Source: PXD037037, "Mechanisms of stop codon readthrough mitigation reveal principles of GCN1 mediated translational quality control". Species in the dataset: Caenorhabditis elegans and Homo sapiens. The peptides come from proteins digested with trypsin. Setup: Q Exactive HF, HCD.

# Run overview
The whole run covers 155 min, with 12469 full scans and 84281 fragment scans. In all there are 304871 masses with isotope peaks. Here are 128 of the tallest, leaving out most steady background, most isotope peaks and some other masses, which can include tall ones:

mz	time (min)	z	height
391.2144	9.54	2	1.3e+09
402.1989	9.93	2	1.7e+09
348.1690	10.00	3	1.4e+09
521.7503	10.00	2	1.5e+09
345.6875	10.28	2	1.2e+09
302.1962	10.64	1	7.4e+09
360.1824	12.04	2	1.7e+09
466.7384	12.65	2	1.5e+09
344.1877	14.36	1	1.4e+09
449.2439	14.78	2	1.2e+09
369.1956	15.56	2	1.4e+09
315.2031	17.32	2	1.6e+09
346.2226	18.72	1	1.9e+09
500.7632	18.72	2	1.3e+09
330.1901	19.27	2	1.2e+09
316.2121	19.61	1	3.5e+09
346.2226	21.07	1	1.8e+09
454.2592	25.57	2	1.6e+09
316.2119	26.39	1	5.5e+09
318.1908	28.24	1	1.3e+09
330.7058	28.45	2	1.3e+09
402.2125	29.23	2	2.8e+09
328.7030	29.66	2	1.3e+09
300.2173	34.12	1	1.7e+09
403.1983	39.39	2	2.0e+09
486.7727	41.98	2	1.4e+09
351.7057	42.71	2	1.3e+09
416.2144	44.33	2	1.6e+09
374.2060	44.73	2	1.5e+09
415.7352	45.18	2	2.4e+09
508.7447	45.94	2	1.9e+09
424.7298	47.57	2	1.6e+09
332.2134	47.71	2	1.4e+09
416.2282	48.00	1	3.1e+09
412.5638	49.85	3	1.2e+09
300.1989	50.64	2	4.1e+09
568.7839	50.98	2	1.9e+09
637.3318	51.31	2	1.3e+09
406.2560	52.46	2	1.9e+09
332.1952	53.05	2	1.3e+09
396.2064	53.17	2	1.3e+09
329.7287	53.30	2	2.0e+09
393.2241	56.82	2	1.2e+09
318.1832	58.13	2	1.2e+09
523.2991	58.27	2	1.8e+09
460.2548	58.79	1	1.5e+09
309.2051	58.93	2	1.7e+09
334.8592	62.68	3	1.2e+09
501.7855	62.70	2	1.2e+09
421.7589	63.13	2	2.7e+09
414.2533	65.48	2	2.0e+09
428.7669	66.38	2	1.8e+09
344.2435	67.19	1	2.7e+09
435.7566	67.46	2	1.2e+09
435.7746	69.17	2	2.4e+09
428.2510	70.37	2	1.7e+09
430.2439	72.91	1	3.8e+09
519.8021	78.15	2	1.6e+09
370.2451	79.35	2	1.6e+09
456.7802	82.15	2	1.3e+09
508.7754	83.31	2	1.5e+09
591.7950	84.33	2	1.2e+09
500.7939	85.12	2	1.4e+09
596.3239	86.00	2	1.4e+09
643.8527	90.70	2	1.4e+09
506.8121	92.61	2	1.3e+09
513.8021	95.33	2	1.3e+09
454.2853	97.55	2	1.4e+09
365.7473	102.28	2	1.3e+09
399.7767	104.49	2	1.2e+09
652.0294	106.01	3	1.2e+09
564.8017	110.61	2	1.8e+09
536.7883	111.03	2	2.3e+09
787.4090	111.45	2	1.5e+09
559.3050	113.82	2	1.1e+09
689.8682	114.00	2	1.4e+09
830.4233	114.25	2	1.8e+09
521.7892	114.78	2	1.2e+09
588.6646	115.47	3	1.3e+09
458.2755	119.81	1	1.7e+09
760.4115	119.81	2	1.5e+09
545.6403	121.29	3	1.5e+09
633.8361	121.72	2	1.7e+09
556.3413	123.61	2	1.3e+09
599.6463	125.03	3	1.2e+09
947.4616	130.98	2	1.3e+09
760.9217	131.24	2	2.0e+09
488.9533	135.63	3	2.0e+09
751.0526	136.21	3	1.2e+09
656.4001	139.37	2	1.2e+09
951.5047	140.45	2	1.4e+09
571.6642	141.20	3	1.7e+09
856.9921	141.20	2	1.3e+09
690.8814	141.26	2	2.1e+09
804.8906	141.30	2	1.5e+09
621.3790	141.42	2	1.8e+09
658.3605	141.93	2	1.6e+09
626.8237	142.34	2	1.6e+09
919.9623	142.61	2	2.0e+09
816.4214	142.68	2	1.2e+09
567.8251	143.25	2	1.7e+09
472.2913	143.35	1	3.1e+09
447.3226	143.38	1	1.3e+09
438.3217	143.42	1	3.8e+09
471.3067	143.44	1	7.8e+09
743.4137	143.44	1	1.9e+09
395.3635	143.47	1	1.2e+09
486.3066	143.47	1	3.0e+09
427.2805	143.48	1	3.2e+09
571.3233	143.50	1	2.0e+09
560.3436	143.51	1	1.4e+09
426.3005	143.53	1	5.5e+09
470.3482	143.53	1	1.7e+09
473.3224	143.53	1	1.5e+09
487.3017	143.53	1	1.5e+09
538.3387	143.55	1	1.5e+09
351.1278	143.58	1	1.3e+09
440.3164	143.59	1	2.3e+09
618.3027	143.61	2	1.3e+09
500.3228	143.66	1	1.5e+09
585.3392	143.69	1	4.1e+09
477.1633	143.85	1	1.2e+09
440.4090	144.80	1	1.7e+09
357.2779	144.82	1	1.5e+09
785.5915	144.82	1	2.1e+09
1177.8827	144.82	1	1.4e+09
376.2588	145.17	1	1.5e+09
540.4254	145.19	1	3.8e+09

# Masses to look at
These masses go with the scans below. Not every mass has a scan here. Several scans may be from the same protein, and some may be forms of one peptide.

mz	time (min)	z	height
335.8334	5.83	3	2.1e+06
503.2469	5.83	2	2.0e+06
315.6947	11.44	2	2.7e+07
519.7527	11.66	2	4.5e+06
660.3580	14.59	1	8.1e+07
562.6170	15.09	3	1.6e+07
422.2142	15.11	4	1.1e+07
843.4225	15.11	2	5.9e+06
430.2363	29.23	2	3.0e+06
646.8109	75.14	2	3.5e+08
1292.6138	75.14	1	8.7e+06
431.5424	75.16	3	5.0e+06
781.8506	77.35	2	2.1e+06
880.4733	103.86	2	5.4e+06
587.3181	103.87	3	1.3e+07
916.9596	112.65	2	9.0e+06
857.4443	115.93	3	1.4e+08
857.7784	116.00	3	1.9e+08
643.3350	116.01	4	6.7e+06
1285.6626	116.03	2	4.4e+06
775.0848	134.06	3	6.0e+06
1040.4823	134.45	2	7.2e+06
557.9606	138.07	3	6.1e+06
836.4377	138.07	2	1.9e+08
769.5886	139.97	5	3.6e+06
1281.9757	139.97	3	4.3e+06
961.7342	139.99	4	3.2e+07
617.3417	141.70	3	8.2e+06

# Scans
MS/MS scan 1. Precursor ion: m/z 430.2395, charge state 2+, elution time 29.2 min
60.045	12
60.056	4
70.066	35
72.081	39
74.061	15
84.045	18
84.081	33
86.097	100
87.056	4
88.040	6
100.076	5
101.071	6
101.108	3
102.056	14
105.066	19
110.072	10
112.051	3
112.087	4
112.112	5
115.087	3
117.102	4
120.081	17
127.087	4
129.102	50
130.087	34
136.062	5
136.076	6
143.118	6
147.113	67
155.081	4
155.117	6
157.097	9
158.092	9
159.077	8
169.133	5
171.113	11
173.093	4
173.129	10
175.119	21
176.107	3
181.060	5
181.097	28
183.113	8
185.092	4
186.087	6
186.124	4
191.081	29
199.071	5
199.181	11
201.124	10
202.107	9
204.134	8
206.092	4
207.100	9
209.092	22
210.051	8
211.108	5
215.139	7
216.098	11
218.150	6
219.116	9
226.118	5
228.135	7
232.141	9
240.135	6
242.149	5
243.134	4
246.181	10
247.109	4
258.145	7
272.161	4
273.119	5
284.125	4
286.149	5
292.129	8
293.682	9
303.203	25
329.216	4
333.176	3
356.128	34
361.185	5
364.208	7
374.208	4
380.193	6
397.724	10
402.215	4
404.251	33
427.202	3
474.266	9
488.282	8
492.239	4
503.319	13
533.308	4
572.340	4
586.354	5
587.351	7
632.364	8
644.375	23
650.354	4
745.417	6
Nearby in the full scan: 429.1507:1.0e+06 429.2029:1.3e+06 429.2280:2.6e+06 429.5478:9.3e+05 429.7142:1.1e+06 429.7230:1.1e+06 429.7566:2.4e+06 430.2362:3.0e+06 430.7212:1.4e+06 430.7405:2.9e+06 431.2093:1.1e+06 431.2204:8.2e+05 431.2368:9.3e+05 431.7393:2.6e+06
Best candidate: SQGIIEGR
Confidence: medium, 75%
From: Glycogen debranching enzyme (agl-1, O62334), if the peptide is right
Marked peaks:
  86.097 imm(L/I)
  644.375 y6+
  175.119 y1+
  84.045 imm(E-H2O)
  102.056 imm(E)
  60.045 a1+
  216.098 b2+
  158.092 y1-NH3+
  474.266 y4+
  232.141 y2+
  587.351 y5+
  101.071 imm(Q)
  273.119 b3+
  361.185 y3+
  199.071 b2-NH3+
  112.087 imm(R-NH3)

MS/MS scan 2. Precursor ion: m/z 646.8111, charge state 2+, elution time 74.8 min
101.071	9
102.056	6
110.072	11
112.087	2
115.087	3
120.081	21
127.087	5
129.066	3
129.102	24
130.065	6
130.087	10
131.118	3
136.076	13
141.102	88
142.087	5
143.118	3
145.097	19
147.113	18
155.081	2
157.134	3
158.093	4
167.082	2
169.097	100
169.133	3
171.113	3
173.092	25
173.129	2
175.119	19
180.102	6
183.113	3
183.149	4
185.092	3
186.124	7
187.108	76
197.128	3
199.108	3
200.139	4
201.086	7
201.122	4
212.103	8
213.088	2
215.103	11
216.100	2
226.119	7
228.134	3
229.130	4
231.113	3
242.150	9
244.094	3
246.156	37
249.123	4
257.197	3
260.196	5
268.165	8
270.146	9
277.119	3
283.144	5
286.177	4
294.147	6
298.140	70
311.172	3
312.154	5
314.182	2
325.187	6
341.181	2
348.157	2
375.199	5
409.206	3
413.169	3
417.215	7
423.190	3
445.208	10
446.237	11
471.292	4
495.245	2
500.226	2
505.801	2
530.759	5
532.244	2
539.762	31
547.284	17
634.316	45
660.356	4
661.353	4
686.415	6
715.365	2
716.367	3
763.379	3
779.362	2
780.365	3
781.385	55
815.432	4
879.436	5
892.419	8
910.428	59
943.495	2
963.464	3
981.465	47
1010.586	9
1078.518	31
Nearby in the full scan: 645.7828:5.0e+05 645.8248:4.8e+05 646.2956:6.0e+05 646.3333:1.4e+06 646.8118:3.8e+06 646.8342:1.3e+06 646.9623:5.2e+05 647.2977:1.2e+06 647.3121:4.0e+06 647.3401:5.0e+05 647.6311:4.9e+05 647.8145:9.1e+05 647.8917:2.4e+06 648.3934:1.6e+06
Best candidate: DVPAEFSTAEAR
Confidence: high, 99%
From: Cytochrome b-c1 complex subunit Rieske, mitochondrial (isp-1, O44512)
Marked peaks:
  169.097 int PA
  141.102 int PA-CO
  187.108 a2+
  298.140 int PAE
  910.428 y8+
  781.385 y7+
  981.465 y9+
  634.316 y6+
  246.156 y2+
  539.762 y10++
  1078.518 y10+
  173.092 int TA
  120.081 imm(F)
  145.097 int TA-CO
  175.119 y1+
  547.284 y5+
  215.103 b2+
  446.237 y4+
  445.208 int PAEF
  268.165 int VPA
  892.419 y8-H2O+
  201.086 int AE
  294.147 b3-H2O+
  102.056 imm(E)
  375.199 y3+
  530.759 y10-H2O++
  312.154 b3+
  249.123 int EF-CO
  229.130 y2-NH3+
  158.093 y1-NH3+
  197.128 int VP
  277.119 int EF
  169.133 int VP-CO
  763.379 y7-H2O+
  112.087 imm(R-NH3)
  532.244 int PAEFS
  155.081 int TA-H2O
  348.157 int AEF

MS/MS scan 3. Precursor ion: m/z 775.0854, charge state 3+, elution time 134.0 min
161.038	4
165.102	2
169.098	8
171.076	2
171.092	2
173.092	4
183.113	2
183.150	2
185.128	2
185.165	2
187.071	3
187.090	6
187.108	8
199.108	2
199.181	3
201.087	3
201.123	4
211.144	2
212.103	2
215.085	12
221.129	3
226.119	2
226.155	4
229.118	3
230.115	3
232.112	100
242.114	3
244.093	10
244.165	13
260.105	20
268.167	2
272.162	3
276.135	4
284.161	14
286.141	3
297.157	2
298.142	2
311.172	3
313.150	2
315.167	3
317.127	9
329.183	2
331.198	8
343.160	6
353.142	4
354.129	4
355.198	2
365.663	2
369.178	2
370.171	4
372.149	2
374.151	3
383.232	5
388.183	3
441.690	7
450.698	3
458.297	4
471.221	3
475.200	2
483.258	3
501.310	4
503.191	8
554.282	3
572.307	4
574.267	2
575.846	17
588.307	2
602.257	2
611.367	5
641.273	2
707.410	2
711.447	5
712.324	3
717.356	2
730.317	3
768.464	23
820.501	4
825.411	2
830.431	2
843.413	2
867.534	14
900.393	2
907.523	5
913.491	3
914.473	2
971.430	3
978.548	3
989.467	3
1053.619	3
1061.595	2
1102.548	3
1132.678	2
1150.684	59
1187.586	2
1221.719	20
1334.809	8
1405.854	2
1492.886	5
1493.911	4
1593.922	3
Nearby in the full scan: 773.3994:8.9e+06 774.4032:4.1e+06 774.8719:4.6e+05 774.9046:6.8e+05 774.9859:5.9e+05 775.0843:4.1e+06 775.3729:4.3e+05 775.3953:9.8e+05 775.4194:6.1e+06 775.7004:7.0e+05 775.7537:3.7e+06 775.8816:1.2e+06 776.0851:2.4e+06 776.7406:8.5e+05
Best candidate: no confident match

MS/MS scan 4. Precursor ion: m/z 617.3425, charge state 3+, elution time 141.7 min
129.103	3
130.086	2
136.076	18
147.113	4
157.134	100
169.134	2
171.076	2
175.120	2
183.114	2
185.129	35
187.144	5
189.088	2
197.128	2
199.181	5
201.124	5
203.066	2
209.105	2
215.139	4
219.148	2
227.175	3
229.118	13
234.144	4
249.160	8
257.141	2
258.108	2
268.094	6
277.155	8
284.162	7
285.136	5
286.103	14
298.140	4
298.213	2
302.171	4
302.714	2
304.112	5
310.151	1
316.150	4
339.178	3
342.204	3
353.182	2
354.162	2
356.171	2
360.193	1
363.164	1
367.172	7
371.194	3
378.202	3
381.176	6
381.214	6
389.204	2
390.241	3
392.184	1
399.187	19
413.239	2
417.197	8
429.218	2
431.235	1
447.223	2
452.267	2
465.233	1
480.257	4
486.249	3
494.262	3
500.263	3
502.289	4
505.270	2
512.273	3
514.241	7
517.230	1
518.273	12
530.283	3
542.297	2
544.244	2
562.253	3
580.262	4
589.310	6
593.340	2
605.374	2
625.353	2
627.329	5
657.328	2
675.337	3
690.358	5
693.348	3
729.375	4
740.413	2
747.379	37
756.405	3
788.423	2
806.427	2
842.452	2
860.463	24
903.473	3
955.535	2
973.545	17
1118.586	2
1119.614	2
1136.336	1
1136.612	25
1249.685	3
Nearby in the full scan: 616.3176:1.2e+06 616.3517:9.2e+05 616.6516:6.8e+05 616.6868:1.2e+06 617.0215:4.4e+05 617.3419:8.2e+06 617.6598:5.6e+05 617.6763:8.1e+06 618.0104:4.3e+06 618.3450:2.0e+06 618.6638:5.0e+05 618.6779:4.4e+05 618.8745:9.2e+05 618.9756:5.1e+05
Best candidate: AILDSTIYLIGTAHFSK
Confidence: high, 99%
From: TraB domain-containing protein (CELE_F38A5.2, H2KZA2)
Marked peaks:
  157.134 a2+
  747.379 y7+
  185.129 b2+
  1136.612 y10+
  860.463 y8+
  136.076 imm(Y)
  973.545 y9+
  286.103 int DST-H2O
  229.118 int LD
  518.273 y4+
  417.197 int LDST
  277.155 int IY
  249.160 int IY-CO
  284.162 int STI-H2O
  367.172 int GTAH
  589.310 y5+
  381.214 y3+
  201.124 int LD-CO
  285.136 int HF
  187.144 int TI-CO
  304.112 int DST
  690.358 y6+
  199.181 int IL-CO
  147.113 y1+
  234.144 y2+
  316.150 int LDS
  302.171 int STI
  729.375 y7-H2O+
  215.139 int TI
  298.140 int LDS-H2O
  129.103 y1-H2O+
  342.204 int ILD
  500.263 y4-H2O+
  378.202 int TIY
  1249.685 y11+
  227.175 int IL
  390.241 int IYL
  356.171 int AHF
  955.535 y9-H2O+
  298.213 b3+
  130.086 y1-NH3+
  197.128 int TI-H2O
  171.076 int ST-H2O
  203.066 int DS
  189.088 int ST
  257.141 int HF-CO
  842.452 y8-H2O+
  413.239 b4+
  209.105 int AH
  625.353 y11++
  465.233 int STIY
  310.151 int TAH
  360.193 int TIY-H2O

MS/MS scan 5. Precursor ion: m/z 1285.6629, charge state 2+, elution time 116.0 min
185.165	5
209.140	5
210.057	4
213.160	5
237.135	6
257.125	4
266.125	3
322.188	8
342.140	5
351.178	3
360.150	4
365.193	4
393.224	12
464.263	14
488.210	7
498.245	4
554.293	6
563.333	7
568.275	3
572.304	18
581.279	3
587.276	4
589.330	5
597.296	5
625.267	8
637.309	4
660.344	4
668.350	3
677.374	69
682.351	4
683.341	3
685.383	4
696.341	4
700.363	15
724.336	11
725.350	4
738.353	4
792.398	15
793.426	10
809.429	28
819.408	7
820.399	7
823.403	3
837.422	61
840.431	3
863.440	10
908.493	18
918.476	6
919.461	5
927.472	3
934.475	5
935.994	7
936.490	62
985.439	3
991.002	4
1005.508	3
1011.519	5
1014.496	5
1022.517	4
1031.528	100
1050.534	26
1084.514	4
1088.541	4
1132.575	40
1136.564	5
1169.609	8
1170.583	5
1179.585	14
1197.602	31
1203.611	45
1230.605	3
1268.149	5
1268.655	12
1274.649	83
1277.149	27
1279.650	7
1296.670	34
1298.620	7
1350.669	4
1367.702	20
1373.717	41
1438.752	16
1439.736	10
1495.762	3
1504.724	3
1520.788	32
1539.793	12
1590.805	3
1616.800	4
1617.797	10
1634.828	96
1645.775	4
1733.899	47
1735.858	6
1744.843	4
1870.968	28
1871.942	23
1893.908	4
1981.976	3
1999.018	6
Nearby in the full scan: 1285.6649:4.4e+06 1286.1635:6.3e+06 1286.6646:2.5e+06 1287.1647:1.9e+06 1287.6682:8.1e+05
Best candidate: VISGSQQHVNFVAATPAADNVAAFR
Confidence: high, 99%
From: Cytochrome b-c1 complex subunit Rieske, mitochondrial (isp-1, O44512)
Marked peaks:
  1031.528 y10+
  1634.828 y16+
  1274.649 y13+
  677.374 y6+
  936.490 b9+
  837.422 b8+
  1733.899 y17+
  1203.611 y12+
  1373.717 y14+
  1132.575 y11+
  1296.670 b12+
  1520.788 y15+
  1197.602 b11+
  809.429 a8+
  1870.968 y18+
  1277.149 precursor-NH3++
  1050.534 b10+
  1367.702 b13+
  572.304 b6+
  908.493 a9+
  1438.752 b14+
  700.363 b7+
  792.398 y7+
  1179.585 y23++
  464.263 y4+
  1539.793 b15+
  393.224 y3+
  1617.797 y16-NH3+
  863.440 y8+
  322.188 y2+
  1169.609 a11+
  819.408 b8-H2O+
  820.399 b8-NH3+
  563.333 y5+
  1279.650 b12-NH3+
  918.476 b9-H2O+
  237.135 int HV
  554.293 b6-H2O+
  1999.018 y19+
  1170.583 y23-H2O++
  934.475 y9+
  213.160 b2+
  1014.496 y10-NH3+
  185.165 a2+
  919.461 b9-NH3+
  209.140 int HV-CO
  498.245 int HVNF
  660.344 y6-NH3+
  682.351 b7-H2O+
  991.002 y19-H2O++
  365.193 int QHV
  257.125 int QQ
  360.150 int SGSQ
  568.275 int PAADNV
  1981.976 y19-NH3+
  683.341 b7-NH3+
  266.125 int QH
  927.472 y18-NH3++
  351.178 int HVN

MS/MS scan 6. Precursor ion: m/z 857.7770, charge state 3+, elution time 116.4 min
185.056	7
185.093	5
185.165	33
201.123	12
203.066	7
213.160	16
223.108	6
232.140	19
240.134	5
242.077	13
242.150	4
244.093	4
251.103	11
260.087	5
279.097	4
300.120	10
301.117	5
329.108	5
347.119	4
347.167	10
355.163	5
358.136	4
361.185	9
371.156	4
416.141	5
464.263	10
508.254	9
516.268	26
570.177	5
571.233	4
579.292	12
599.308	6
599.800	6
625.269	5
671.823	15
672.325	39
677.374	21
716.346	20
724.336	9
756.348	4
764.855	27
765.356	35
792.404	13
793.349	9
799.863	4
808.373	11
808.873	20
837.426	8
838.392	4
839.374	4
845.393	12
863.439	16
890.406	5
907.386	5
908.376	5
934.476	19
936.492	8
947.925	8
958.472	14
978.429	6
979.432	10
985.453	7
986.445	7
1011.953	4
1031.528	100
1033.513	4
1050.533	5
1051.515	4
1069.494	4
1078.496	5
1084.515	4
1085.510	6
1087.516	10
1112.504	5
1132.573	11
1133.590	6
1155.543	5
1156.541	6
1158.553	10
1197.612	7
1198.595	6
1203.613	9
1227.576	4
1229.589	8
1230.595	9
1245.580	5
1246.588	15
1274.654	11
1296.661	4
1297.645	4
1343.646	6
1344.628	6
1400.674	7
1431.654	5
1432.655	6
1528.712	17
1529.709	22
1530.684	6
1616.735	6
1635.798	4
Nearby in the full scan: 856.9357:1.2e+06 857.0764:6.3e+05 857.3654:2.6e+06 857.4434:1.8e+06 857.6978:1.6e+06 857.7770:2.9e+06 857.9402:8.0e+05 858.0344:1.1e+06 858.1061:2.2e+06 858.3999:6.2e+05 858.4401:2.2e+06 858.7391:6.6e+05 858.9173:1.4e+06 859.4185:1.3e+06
Best candidate: VISGSQQHVNFVAATPAADNVAAFR at M+1
Confidence: fairly high, 90%
From: Cytochrome b-c1 complex subunit Rieske, mitochondrial (isp-1, O44512)
Marked peaks:
  1031.528 y10+
  185.165 a2+
  516.268 y10++
  677.374 y6+
  934.476 y9+
  863.439 y8+
  213.160 b2+
  792.404 y7+
  1132.573 y11+
  1274.654 y13+
  464.263 y4+
  361.185 int VNF
  1203.613 y12+
  837.426 b8+
  936.492 b9+
  1197.612 b11+
  599.308 b11++
  1198.595 b24++
  240.134 int PAA
  1050.533 b10+
  301.117 int ADN
  355.163 int PAAD
  1033.513 b10-NH3+
  242.150 int VAA
  1296.661 b12+

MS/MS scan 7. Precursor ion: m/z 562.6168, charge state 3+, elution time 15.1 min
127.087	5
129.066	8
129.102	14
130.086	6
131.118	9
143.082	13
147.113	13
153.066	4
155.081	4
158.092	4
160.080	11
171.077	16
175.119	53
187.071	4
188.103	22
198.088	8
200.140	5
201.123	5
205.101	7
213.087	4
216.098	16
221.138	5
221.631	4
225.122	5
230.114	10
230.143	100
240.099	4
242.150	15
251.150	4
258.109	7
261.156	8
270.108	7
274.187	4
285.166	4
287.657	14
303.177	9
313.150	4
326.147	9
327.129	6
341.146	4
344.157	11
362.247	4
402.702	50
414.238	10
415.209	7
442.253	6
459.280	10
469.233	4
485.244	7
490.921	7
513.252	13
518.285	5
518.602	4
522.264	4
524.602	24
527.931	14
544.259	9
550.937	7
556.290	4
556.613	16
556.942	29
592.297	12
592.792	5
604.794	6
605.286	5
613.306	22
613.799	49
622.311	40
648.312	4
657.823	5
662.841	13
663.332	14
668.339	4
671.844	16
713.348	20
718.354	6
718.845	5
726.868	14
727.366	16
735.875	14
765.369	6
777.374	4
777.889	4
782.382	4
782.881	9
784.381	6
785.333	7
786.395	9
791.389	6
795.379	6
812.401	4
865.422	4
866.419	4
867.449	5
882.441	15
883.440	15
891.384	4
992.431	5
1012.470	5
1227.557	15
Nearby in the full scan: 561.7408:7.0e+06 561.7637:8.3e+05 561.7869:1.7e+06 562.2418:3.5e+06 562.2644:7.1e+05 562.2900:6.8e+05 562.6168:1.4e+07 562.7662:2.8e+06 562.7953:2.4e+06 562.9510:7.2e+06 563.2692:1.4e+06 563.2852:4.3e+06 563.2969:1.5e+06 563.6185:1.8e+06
Best candidate: NTQVPARDTEDQRR
Confidence: high, 99%
From: Cytochrome b-c1 complex subunit Rieske, mitochondrial (isp-1, O44512)
Marked peaks:
  230.143 y3++
  175.119 y1+
  402.702 y6++
  613.799 y10-NH3++
  622.311 y10++
  556.942 precursor-NH3+++
  524.602 y13+++
  188.103 a2+
  613.306 y10-H2O++
  671.844 y11++
  216.098 b2+
  556.613 precursor-H2O+++
  727.366 y12-NH3++
  883.440 b8+ M+1
  1227.557 b11+
  882.441 b8+
  663.332 y11-NH3++
  735.875 y12++
  726.868 y12-H2O++
  287.657 y4++
  662.841 y11-H2O++
  344.157 b3+
  230.114 int TQ
  459.280 y3+
  326.147 b3-H2O+
  786.395 y13++
  198.088 b2-H2O+
  490.921 y12+++
  327.129 b3-NH3+
  442.253 y3-NH3+
  556.290 y4-H2O+
  221.631 y3-NH3++
  522.264 b5-H2O+
  285.166 int QR
  866.419 b8-NH3+ M+1
  777.889 y13-NH3++
  865.422 b8-NH3+
  158.092 y1-NH3+

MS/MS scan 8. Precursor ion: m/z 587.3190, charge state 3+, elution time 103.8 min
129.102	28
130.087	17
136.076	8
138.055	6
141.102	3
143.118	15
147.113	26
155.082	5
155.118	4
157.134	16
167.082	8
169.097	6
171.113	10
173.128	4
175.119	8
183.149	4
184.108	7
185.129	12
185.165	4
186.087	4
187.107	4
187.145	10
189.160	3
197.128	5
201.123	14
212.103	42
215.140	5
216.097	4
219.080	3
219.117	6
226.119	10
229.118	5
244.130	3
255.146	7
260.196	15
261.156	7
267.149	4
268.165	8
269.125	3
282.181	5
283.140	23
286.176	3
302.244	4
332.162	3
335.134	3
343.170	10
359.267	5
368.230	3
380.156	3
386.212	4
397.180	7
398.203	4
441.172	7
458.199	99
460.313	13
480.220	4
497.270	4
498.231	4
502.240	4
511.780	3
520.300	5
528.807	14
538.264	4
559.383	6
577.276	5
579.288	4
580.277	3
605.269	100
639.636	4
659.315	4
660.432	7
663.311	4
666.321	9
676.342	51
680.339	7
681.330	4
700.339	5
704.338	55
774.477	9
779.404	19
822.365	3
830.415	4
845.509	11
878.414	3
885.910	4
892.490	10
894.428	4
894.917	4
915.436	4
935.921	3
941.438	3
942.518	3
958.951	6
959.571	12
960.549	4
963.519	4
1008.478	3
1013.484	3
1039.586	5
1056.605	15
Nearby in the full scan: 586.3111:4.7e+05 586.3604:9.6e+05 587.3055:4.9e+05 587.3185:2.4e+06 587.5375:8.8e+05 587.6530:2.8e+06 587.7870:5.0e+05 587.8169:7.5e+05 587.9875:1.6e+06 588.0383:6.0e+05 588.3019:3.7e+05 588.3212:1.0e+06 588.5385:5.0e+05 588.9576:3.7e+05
Best candidate: RADDFVPNANTVTVLK
Confidence: high, 99%
From: TraB domain-containing protein (CELE_F38A5.2, H2KZA2)
Marked peaks:
  605.269 b5+
  458.199 b4+
  704.338 b6+
  676.342 a6+
  212.103 int PN
  129.102 y1-H2O+
  147.113 y1+
  283.140 int PNA
  130.087 y1-NH3+
  260.196 y2+
  1056.605 y10+
  201.123 int TV
  528.807 y10++
  460.313 y4+
  845.509 y8+
  343.170 b3+
  774.477 y7+
  184.108 int PN-CO
  441.172 b4-NH3+
  660.432 y6+
  559.383 y5+
  359.267 y3+
  197.128 int VP
  520.300 y10-NH3++
  1039.586 y10-NH3+
  577.276 a5+
  216.097 int NT
  173.128 int TV-CO
  915.436 b8+
  498.231 int PNANT
  186.087 int NA
  942.518 y9-NH3+

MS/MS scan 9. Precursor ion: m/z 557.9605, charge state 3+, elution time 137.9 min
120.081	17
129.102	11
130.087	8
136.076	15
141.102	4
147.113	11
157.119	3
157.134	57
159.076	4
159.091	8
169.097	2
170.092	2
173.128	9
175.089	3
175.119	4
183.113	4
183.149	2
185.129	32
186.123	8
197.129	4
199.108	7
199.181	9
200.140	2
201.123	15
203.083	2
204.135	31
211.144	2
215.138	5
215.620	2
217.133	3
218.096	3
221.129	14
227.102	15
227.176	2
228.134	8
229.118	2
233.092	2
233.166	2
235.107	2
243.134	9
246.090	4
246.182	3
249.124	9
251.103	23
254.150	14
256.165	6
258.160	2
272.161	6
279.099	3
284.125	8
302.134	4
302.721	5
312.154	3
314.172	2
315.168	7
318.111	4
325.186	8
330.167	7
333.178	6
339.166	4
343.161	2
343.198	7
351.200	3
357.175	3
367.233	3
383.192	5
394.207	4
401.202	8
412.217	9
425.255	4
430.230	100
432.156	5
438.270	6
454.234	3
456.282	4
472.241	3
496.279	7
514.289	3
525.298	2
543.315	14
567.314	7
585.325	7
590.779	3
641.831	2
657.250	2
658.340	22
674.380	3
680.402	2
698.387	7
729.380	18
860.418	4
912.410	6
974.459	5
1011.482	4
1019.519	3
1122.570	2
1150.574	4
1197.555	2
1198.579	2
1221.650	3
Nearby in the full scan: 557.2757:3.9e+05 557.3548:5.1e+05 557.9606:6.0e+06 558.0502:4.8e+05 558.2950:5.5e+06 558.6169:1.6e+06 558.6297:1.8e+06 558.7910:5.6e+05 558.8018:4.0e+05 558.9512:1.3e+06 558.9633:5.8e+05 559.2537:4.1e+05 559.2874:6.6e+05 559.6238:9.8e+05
Best candidate: ALASIEINMADIPEGK
Confidence: high, 99%
From: Cytochrome b-c1 complex subunit Rieske, mitochondrial (isp-1, O44512)
Marked peaks:
  430.230 y4+
  157.134 a2+
  185.129 b2+
  204.135 y2+
  658.340 y6+
  729.380 y7+
  227.102 int PE
  201.123 int SI
  543.315 y5+
  129.102 y1-H2O+
  147.113 y1+
  173.128 int SI-CO
  243.134 int IE
  412.217 y4-H2O+
  325.186 b4-H2O+
  228.134 int IN
  284.125 int PEG
  401.202 int ASIE
  130.087 y1-NH3+
  186.123 y2-H2O+
  199.108 int PE-CO
  315.168 y3-H2O+
  343.198 b4+
  330.167 int SIE
  567.314 b6-H2O+
  585.325 b6+
  333.178 y3+
  272.161 y5++
  256.165 b3+
  438.270 b5-H2O+
  215.138 int IE-CO
  974.459 y9+
  432.156 int NMAD
  860.418 y8+
  159.076 int AS
  183.113 int SI-H2O
  246.090 int NM
  339.166 int EIN-H2O
  318.111 int MAD
  456.282 b5+
  218.096 int NM-CO
  175.089 int MA-CO
  312.154 int SIE-H2O
  357.175 int EIN
  183.149 int IP-CO
  525.298 y5-H2O+
  211.144 int IP
  215.620 y4++
  200.140 int IN-CO
  680.402 b7-H2O+
  1198.579 y11-H2O+
  203.083 int MA
  229.118 int DI

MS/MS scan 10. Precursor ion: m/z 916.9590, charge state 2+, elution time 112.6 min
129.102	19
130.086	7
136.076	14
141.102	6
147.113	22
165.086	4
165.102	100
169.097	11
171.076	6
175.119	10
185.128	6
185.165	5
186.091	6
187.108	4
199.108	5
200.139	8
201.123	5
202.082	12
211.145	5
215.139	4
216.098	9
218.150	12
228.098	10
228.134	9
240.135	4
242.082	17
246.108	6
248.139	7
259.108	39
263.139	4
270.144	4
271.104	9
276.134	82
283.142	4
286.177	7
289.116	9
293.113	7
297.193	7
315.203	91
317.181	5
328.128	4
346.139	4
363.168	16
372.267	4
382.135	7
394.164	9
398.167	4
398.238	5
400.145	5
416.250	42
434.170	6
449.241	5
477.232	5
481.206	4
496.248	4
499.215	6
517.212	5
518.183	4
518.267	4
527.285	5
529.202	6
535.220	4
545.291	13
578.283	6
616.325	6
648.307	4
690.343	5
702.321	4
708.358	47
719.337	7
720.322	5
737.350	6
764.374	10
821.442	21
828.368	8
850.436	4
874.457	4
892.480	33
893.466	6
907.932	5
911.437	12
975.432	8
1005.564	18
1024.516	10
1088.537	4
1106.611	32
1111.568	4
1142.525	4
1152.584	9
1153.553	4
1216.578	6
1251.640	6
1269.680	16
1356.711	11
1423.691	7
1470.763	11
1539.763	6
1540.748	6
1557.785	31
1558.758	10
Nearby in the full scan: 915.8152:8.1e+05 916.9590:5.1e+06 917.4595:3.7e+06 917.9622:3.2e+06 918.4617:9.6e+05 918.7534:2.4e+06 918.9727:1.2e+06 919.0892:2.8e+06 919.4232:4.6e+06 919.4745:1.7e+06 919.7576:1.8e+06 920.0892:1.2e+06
Best candidate: FQSNSYTLAIYETPAK
Confidence: high, 99%
From: Ground-like domain-containing protein (grd-3, Q9TYW7)
Marked peaks:
  315.203 y3+
  276.134 b2+
  708.358 y6+
  416.250 y4+
  259.108 b2-NH3+
  892.480 y8+
  1106.611 y10+
  1557.785 y14+
  147.113 y1+
  821.442 y7+
  129.102 y1-H2O+
  1005.564 y9+
  363.168 b3+
  1269.680 y11+
  136.076 imm(Y)
  545.291 y5+
  218.150 y2+
  202.082 int SN
  169.097 int PA
  1470.763 y13+
  1356.711 y12+
  216.098 int QS
  271.104 int SNS-H2O
  394.164 int YET
  289.116 int SNS
  200.139 y2-H2O+
  286.177 int TLA
  293.113 int YE
  130.086 y1-NH3+
  248.139 a2+
  297.193 y3-H2O+
  141.102 int PA-CO
  1540.748 y14-NH3+
  1539.763 y14-H2O+
  185.128 int LA
  398.238 y4-H2O+
  449.241 int YTLA
  201.123 y2-NH3+
  690.343 y6-H2O+
  199.108 int TP
  477.232 int AIYE
  527.285 y5-H2O+
  270.144 int TPA
  215.139 int TL
  346.139 b3-NH3+

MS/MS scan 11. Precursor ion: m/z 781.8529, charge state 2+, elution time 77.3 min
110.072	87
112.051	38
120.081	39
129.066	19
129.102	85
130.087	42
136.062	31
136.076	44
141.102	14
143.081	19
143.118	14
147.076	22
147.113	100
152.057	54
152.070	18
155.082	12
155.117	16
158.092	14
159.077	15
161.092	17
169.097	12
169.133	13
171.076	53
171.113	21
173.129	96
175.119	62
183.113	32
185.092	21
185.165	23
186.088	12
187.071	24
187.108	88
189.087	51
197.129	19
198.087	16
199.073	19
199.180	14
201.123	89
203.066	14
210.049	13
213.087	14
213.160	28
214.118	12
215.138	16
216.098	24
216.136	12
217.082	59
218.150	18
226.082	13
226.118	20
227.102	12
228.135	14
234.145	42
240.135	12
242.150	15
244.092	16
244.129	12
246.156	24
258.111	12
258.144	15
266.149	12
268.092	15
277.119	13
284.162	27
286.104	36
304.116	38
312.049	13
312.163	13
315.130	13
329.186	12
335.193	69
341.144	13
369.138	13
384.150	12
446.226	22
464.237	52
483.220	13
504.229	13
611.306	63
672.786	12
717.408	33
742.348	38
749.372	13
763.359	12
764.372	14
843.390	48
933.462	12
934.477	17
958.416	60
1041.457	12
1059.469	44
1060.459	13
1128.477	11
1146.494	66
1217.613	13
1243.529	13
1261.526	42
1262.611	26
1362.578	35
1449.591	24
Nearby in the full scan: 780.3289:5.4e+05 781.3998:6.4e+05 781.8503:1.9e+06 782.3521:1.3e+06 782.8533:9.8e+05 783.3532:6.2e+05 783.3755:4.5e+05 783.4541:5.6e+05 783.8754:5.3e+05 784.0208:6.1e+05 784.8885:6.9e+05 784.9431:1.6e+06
Best candidate: LSTDSTDTMFETSK
Confidence: high, 99%
From: J domain-containing protein (dnj-7, P91189)
Marked peaks:
  147.113 y1+
  173.129 a2+
  201.123 b2+
  129.102 y1-H2O+
  335.193 y3+
  1146.494 y10+
  611.306 y5+
  958.416 y8+
  464.237 y4+
  843.390 y7+
  1059.469 y9+
  234.145 y2+
  130.087 y1-NH3+
  1261.526 y11+
  120.081 imm(F)
  304.116 int STD
  742.348 y6+
  286.104 int STD-H2O
  1362.578 y12+
  183.113 b2-H2O+
  284.162 b3-H2O+
  1449.591 y13+
  446.226 y4-H2O+
  1243.529 y11-H2O+
  504.229 b5+
  1041.457 y9-H2O+
  672.786 y12-H2O++
  216.136 y2-H2O+
  1128.477 y10-H2O+

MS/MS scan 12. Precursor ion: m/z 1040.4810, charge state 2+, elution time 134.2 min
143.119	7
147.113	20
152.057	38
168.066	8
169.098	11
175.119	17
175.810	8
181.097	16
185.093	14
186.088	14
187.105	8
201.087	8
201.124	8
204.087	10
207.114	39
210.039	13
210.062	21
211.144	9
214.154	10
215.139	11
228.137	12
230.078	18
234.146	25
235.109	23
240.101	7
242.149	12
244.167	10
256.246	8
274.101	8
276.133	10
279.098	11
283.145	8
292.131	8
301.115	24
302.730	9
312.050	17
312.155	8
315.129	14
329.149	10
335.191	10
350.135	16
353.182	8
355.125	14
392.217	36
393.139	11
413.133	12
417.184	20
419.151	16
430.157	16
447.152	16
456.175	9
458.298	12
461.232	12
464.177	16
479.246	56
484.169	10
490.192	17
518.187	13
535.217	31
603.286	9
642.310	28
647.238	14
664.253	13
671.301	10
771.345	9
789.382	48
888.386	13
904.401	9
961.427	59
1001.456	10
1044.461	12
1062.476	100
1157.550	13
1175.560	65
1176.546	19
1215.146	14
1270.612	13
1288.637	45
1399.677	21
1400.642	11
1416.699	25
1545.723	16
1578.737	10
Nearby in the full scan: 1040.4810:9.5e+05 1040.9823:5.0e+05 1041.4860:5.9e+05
Best candidate: unidentified

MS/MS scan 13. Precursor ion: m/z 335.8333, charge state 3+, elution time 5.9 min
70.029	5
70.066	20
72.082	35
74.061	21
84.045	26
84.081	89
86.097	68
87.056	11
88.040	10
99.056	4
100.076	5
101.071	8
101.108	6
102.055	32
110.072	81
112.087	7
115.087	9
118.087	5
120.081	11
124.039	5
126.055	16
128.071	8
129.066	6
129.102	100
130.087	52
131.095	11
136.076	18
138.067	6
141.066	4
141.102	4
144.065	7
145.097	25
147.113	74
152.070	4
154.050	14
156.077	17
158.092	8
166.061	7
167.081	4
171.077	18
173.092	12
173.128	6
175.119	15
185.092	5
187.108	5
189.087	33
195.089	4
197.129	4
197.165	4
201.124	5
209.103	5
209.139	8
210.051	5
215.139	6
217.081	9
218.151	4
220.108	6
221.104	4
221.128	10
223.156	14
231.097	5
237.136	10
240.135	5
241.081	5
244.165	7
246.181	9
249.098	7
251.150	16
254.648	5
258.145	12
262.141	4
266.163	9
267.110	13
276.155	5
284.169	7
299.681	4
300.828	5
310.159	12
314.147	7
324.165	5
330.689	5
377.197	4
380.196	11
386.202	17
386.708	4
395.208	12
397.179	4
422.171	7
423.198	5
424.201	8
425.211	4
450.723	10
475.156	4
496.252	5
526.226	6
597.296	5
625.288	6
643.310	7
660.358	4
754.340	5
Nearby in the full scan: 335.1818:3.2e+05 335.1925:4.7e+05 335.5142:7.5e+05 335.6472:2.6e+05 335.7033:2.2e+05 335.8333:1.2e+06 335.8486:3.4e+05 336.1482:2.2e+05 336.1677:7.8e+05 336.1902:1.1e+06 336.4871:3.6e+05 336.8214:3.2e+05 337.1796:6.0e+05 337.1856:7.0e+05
Best candidate: SEEERVEK
Confidence: fairly high, 95%
From: Glycogen debranching enzyme (agl-1, O62334)
Marked peaks:
  129.102 y1-H2O+
  84.081 imm(K-NH3)
  147.113 y1+
  130.087 y1-NH3+
  72.082 imm(V)
  189.087 a2+
  102.055 imm(E)
  84.045 imm(E-H2O)
  74.061 y1++
  386.202 y6-H2O++
  258.145 y2-H2O+
  395.208 y6++
  450.723 y7-H2O++
  266.163 y4++
  217.081 b2+
  112.087 imm(R-NH3)
  101.108 imm(K)
  276.155 y2+
  330.689 y5++
  660.358 y5+

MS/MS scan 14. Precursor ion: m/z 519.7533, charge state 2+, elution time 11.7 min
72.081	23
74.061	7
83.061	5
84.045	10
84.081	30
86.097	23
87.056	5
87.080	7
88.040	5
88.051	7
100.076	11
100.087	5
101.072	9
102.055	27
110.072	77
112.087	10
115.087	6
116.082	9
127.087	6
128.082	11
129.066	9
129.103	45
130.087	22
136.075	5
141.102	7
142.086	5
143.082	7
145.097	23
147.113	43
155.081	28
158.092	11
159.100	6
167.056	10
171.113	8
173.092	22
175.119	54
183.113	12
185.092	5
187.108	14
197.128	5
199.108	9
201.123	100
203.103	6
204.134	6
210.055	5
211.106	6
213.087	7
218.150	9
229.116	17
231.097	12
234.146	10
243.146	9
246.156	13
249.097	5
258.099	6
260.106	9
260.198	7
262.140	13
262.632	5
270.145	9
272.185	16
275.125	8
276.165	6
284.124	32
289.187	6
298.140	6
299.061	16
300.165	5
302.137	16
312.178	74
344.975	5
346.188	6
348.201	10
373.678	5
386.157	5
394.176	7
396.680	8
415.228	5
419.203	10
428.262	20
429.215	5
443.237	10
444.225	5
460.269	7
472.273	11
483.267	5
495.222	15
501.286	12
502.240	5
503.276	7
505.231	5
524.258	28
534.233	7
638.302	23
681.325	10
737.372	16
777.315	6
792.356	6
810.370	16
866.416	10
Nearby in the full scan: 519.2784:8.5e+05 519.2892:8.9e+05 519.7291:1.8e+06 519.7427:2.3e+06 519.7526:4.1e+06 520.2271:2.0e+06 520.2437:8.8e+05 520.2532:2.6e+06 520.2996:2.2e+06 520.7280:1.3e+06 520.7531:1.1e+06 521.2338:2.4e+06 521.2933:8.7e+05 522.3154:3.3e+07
Best candidate: ATEVNPDHR
Confidence: high, 99%
From: J domain-containing protein (dnj-7, P91189)
Marked peaks:
  110.072 imm(H)
  312.178 y2+
  175.119 y1+
  284.124 b3-H2O+
  524.258 y4+
  155.081 b2-H2O+
  102.055 imm(E)
  72.081 imm(V)
  638.302 y5+
  145.097 a2+
  173.092 b2+
  302.137 b3+
  737.372 y6+
  158.092 y1-NH3+
  84.045 imm(E-H2O)
  866.416 y7+
  112.087 imm(R-NH3)
  74.061 imm(T)
  88.040 imm(D)
  87.056 imm(N)
  262.632 y4++

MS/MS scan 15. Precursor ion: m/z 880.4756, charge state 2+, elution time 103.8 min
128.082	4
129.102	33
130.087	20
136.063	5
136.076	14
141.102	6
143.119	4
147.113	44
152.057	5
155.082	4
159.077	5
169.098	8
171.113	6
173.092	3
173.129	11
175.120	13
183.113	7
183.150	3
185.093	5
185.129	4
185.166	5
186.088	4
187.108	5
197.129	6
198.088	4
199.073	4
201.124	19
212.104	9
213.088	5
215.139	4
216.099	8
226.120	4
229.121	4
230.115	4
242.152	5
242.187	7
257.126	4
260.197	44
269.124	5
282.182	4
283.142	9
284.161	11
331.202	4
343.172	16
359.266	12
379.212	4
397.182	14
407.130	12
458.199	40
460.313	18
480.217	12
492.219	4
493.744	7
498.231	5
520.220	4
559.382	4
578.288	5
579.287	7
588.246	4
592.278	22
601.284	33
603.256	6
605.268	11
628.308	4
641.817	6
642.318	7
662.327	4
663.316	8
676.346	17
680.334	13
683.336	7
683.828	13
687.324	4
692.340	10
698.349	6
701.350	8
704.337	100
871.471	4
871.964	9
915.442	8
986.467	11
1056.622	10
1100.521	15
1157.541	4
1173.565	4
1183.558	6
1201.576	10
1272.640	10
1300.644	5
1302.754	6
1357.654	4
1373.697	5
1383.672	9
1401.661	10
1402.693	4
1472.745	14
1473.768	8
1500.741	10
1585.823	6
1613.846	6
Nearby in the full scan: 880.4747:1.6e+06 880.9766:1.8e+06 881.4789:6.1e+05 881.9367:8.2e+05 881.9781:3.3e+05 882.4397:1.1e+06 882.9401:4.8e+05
The same neutral mass as scan 8, in a different charge state and at about the same time. Recurring here: scan 8's b6+, b8+, y1+, y2+, y3+, y4+, y5+ and y10+.
Best candidate: RADDFVPNANTVTVLK
Confidence: high, 99%
From: TraB domain-containing protein (CELE_F38A5.2, H2KZA2)
Marked peaks:
  704.337 b6+
  147.113 y1+
  260.197 y2+
  458.199 b4+
  129.102 y1-H2O+
  601.284 b11++
  592.278 b11-H2O++
  130.087 y1-NH3+
  201.124 int TV
  460.313 y4+
  676.346 a6+
  343.172 b3+
  1100.521 b10+
  397.182 int PNAN
  1472.745 a14+
  359.266 y3+
  605.268 b5+
  173.129 int TV-CO
  986.467 b9+
  1201.576 b11+
  1272.640 a12+
  1401.661 b13+
  1500.741 b14+
  692.340 b13-H2O++
  1056.622 y10+
  1383.672 b13-H2O+
  283.142 int PNA
  212.104 int PN
  871.964 precursor-NH3++
  701.350 b13++
  915.442 b8+
  216.099 int NT
  493.744 b9++
  642.318 b12-H2O++ M+1
  183.113 int TV-H2O
  242.187 y2-H2O+
  1613.846 b15+
  1302.754 y12+
  1183.558 b11-H2O+
  197.129 int VP
  641.817 b12-H2O++
  1585.823 y15-H2O+
  1300.644 b12+
  498.231 int PNANT
  559.382 y5+
  871.471 precursor-H2O++
  186.088 int NA
  1173.565 a11+
  588.246 b5-NH3+
  198.088 int NT-H2O

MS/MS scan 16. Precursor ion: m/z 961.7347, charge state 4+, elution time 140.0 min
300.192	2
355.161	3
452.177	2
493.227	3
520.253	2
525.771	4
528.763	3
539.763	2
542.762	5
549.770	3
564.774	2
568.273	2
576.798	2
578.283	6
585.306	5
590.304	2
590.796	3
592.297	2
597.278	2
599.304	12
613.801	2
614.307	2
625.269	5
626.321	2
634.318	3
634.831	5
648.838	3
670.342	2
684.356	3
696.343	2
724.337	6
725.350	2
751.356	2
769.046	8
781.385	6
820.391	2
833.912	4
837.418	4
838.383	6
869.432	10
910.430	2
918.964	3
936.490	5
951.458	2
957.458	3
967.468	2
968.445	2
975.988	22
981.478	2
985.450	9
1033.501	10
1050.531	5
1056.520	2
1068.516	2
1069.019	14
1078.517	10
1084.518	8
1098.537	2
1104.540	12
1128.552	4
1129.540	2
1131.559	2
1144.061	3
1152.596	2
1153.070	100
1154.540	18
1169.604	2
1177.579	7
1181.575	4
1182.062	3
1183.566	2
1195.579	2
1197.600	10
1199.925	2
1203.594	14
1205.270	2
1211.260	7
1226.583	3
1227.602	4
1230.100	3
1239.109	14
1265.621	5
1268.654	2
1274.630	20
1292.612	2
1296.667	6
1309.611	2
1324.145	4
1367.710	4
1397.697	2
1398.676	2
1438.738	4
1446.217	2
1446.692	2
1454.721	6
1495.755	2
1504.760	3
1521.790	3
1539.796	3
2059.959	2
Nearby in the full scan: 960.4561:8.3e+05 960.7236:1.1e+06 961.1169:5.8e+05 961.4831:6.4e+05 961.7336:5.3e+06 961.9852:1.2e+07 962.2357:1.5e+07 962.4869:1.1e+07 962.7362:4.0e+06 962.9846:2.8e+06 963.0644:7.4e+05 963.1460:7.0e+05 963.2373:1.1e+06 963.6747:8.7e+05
Relative to scan 5, the neutral mass is about 1273.60 Da heavier. Recurring here: scan 5's b8+, b9+, b10+, b11+, b12+, b13+, b14+ and b15+.
Best candidate: VISGSQQHVNFVAATPAADNVAAFRDVPAEFSTAEAR
Confidence: high, 99%
From: Cytochrome b-c1 complex subunit Rieske, mitochondrial (isp-1, O44512)
Marked peaks:
  1153.070 y22++
  975.988 y18++
  1274.630 y25++
  1239.109 y24++
  1203.594 y23++
  1069.019 y20++
  599.304 b11++
  1104.540 y21++
  1033.501 y19++
  869.432 y16++
  1078.517 y10+
  1197.600 b11+
  769.046 y22+++
  1211.260 y35+++
  1177.579 y11+
  1454.721 y28++
  781.385 y7+
  1296.667 b12+
  936.490 b9+
  1265.621 y25-H2O++
  1050.531 b10+
  1367.710 b13+
  837.418 b8+
  1438.738 b14+
  833.912 y15++
  525.771 b10++
  355.161 int PAAD
  684.356 b13++
  918.964 y17++
  1539.796 b15+
  1230.100 y24-H2O++
  1144.061 y22-H2O++
  648.838 b12++
  590.796 b11-NH3++
  634.318 y6+
  1521.790 b15-H2O+
  1446.217 y28-NH3++
  539.763 y10++
  568.273 int PAADNV
  590.304 b11-H2O++
  1397.697 y27++
  1292.612 y12+
  300.192 b3+
  967.468 y18-NH3++
  820.391 b8-NH3+
  910.430 y8+
  1169.604 a11+

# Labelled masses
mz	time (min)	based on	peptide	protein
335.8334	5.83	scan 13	SEEERVEK	agl-1
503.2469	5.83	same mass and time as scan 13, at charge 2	SEEERVEK	agl-1
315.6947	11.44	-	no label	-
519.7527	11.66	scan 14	ATEVNPDHR	dnj-7
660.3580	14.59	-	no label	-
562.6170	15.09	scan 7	NTQVPARDTEDQRR	isp-1
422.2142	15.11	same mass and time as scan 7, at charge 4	NTQVPARDTEDQRR	isp-1
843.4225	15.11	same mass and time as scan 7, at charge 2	NTQVPARDTEDQRR	isp-1
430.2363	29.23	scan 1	SQGIIEGR (uncertain)	agl-1, if the peptide is right
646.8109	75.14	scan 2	DVPAEFSTAEAR	isp-1
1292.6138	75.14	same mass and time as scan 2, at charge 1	DVPAEFSTAEAR	isp-1
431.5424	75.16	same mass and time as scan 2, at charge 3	DVPAEFSTAEAR	isp-1
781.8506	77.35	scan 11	LSTDSTDTMFETSK	dnj-7
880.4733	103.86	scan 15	RADDFVPNANTVTVLK	TraB domain-containing protein (H2KZA2)
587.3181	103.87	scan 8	RADDFVPNANTVTVLK	TraB domain-containing protein (H2KZA2)
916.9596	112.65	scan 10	FQSNSYTLAIYETPAK	grd-3
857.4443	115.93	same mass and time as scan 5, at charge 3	VISGSQQHVNFVAATPAADNVAAFR	isp-1
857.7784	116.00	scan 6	VISGSQQHVNFVAATPAADNVAAFR at M+1	isp-1
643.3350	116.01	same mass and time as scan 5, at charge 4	VISGSQQHVNFVAATPAADNVAAFR	isp-1
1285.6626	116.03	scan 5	VISGSQQHVNFVAATPAADNVAAFR	isp-1
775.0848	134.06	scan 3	no label	-
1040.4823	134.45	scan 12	no label	-
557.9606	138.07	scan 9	ALASIEINMADIPEGK	isp-1
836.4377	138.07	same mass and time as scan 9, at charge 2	ALASIEINMADIPEGK	isp-1
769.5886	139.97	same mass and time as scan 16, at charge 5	VISGSQQHVNFVAATPAADNVAAFRDVPAEFSTAEAR	isp-1
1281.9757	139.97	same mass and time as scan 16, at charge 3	VISGSQQHVNFVAATPAADNVAAFRDVPAEFSTAEAR	isp-1
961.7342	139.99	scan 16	VISGSQQHVNFVAATPAADNVAAFRDVPAEFSTAEAR	isp-1
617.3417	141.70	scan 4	AILDSTIYLIGTAHFSK	TraB domain-containing protein (H2KZA2)

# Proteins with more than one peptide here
- Scans 2, 5, 6, 7, 9 and 16: 5 peptides of Cytochrome b-c1 complex subunit Rieske, mitochondrial (isp-1, O44512). These scans cover residues 14-50, 98-111 and 149-164 of its 276 residues.
- Scans 4, 8 and 15: 2 peptides of TraB domain-containing protein (CELE_F38A5.2, H2KZA2). These scans cover residues 113-128 and 152-168 of its 452 residues.
- Scans 11 and 14: 2 peptides of J domain-containing protein (dnj-7, P91189). These scans cover residues 203-216 and 351-359 of its 491 residues.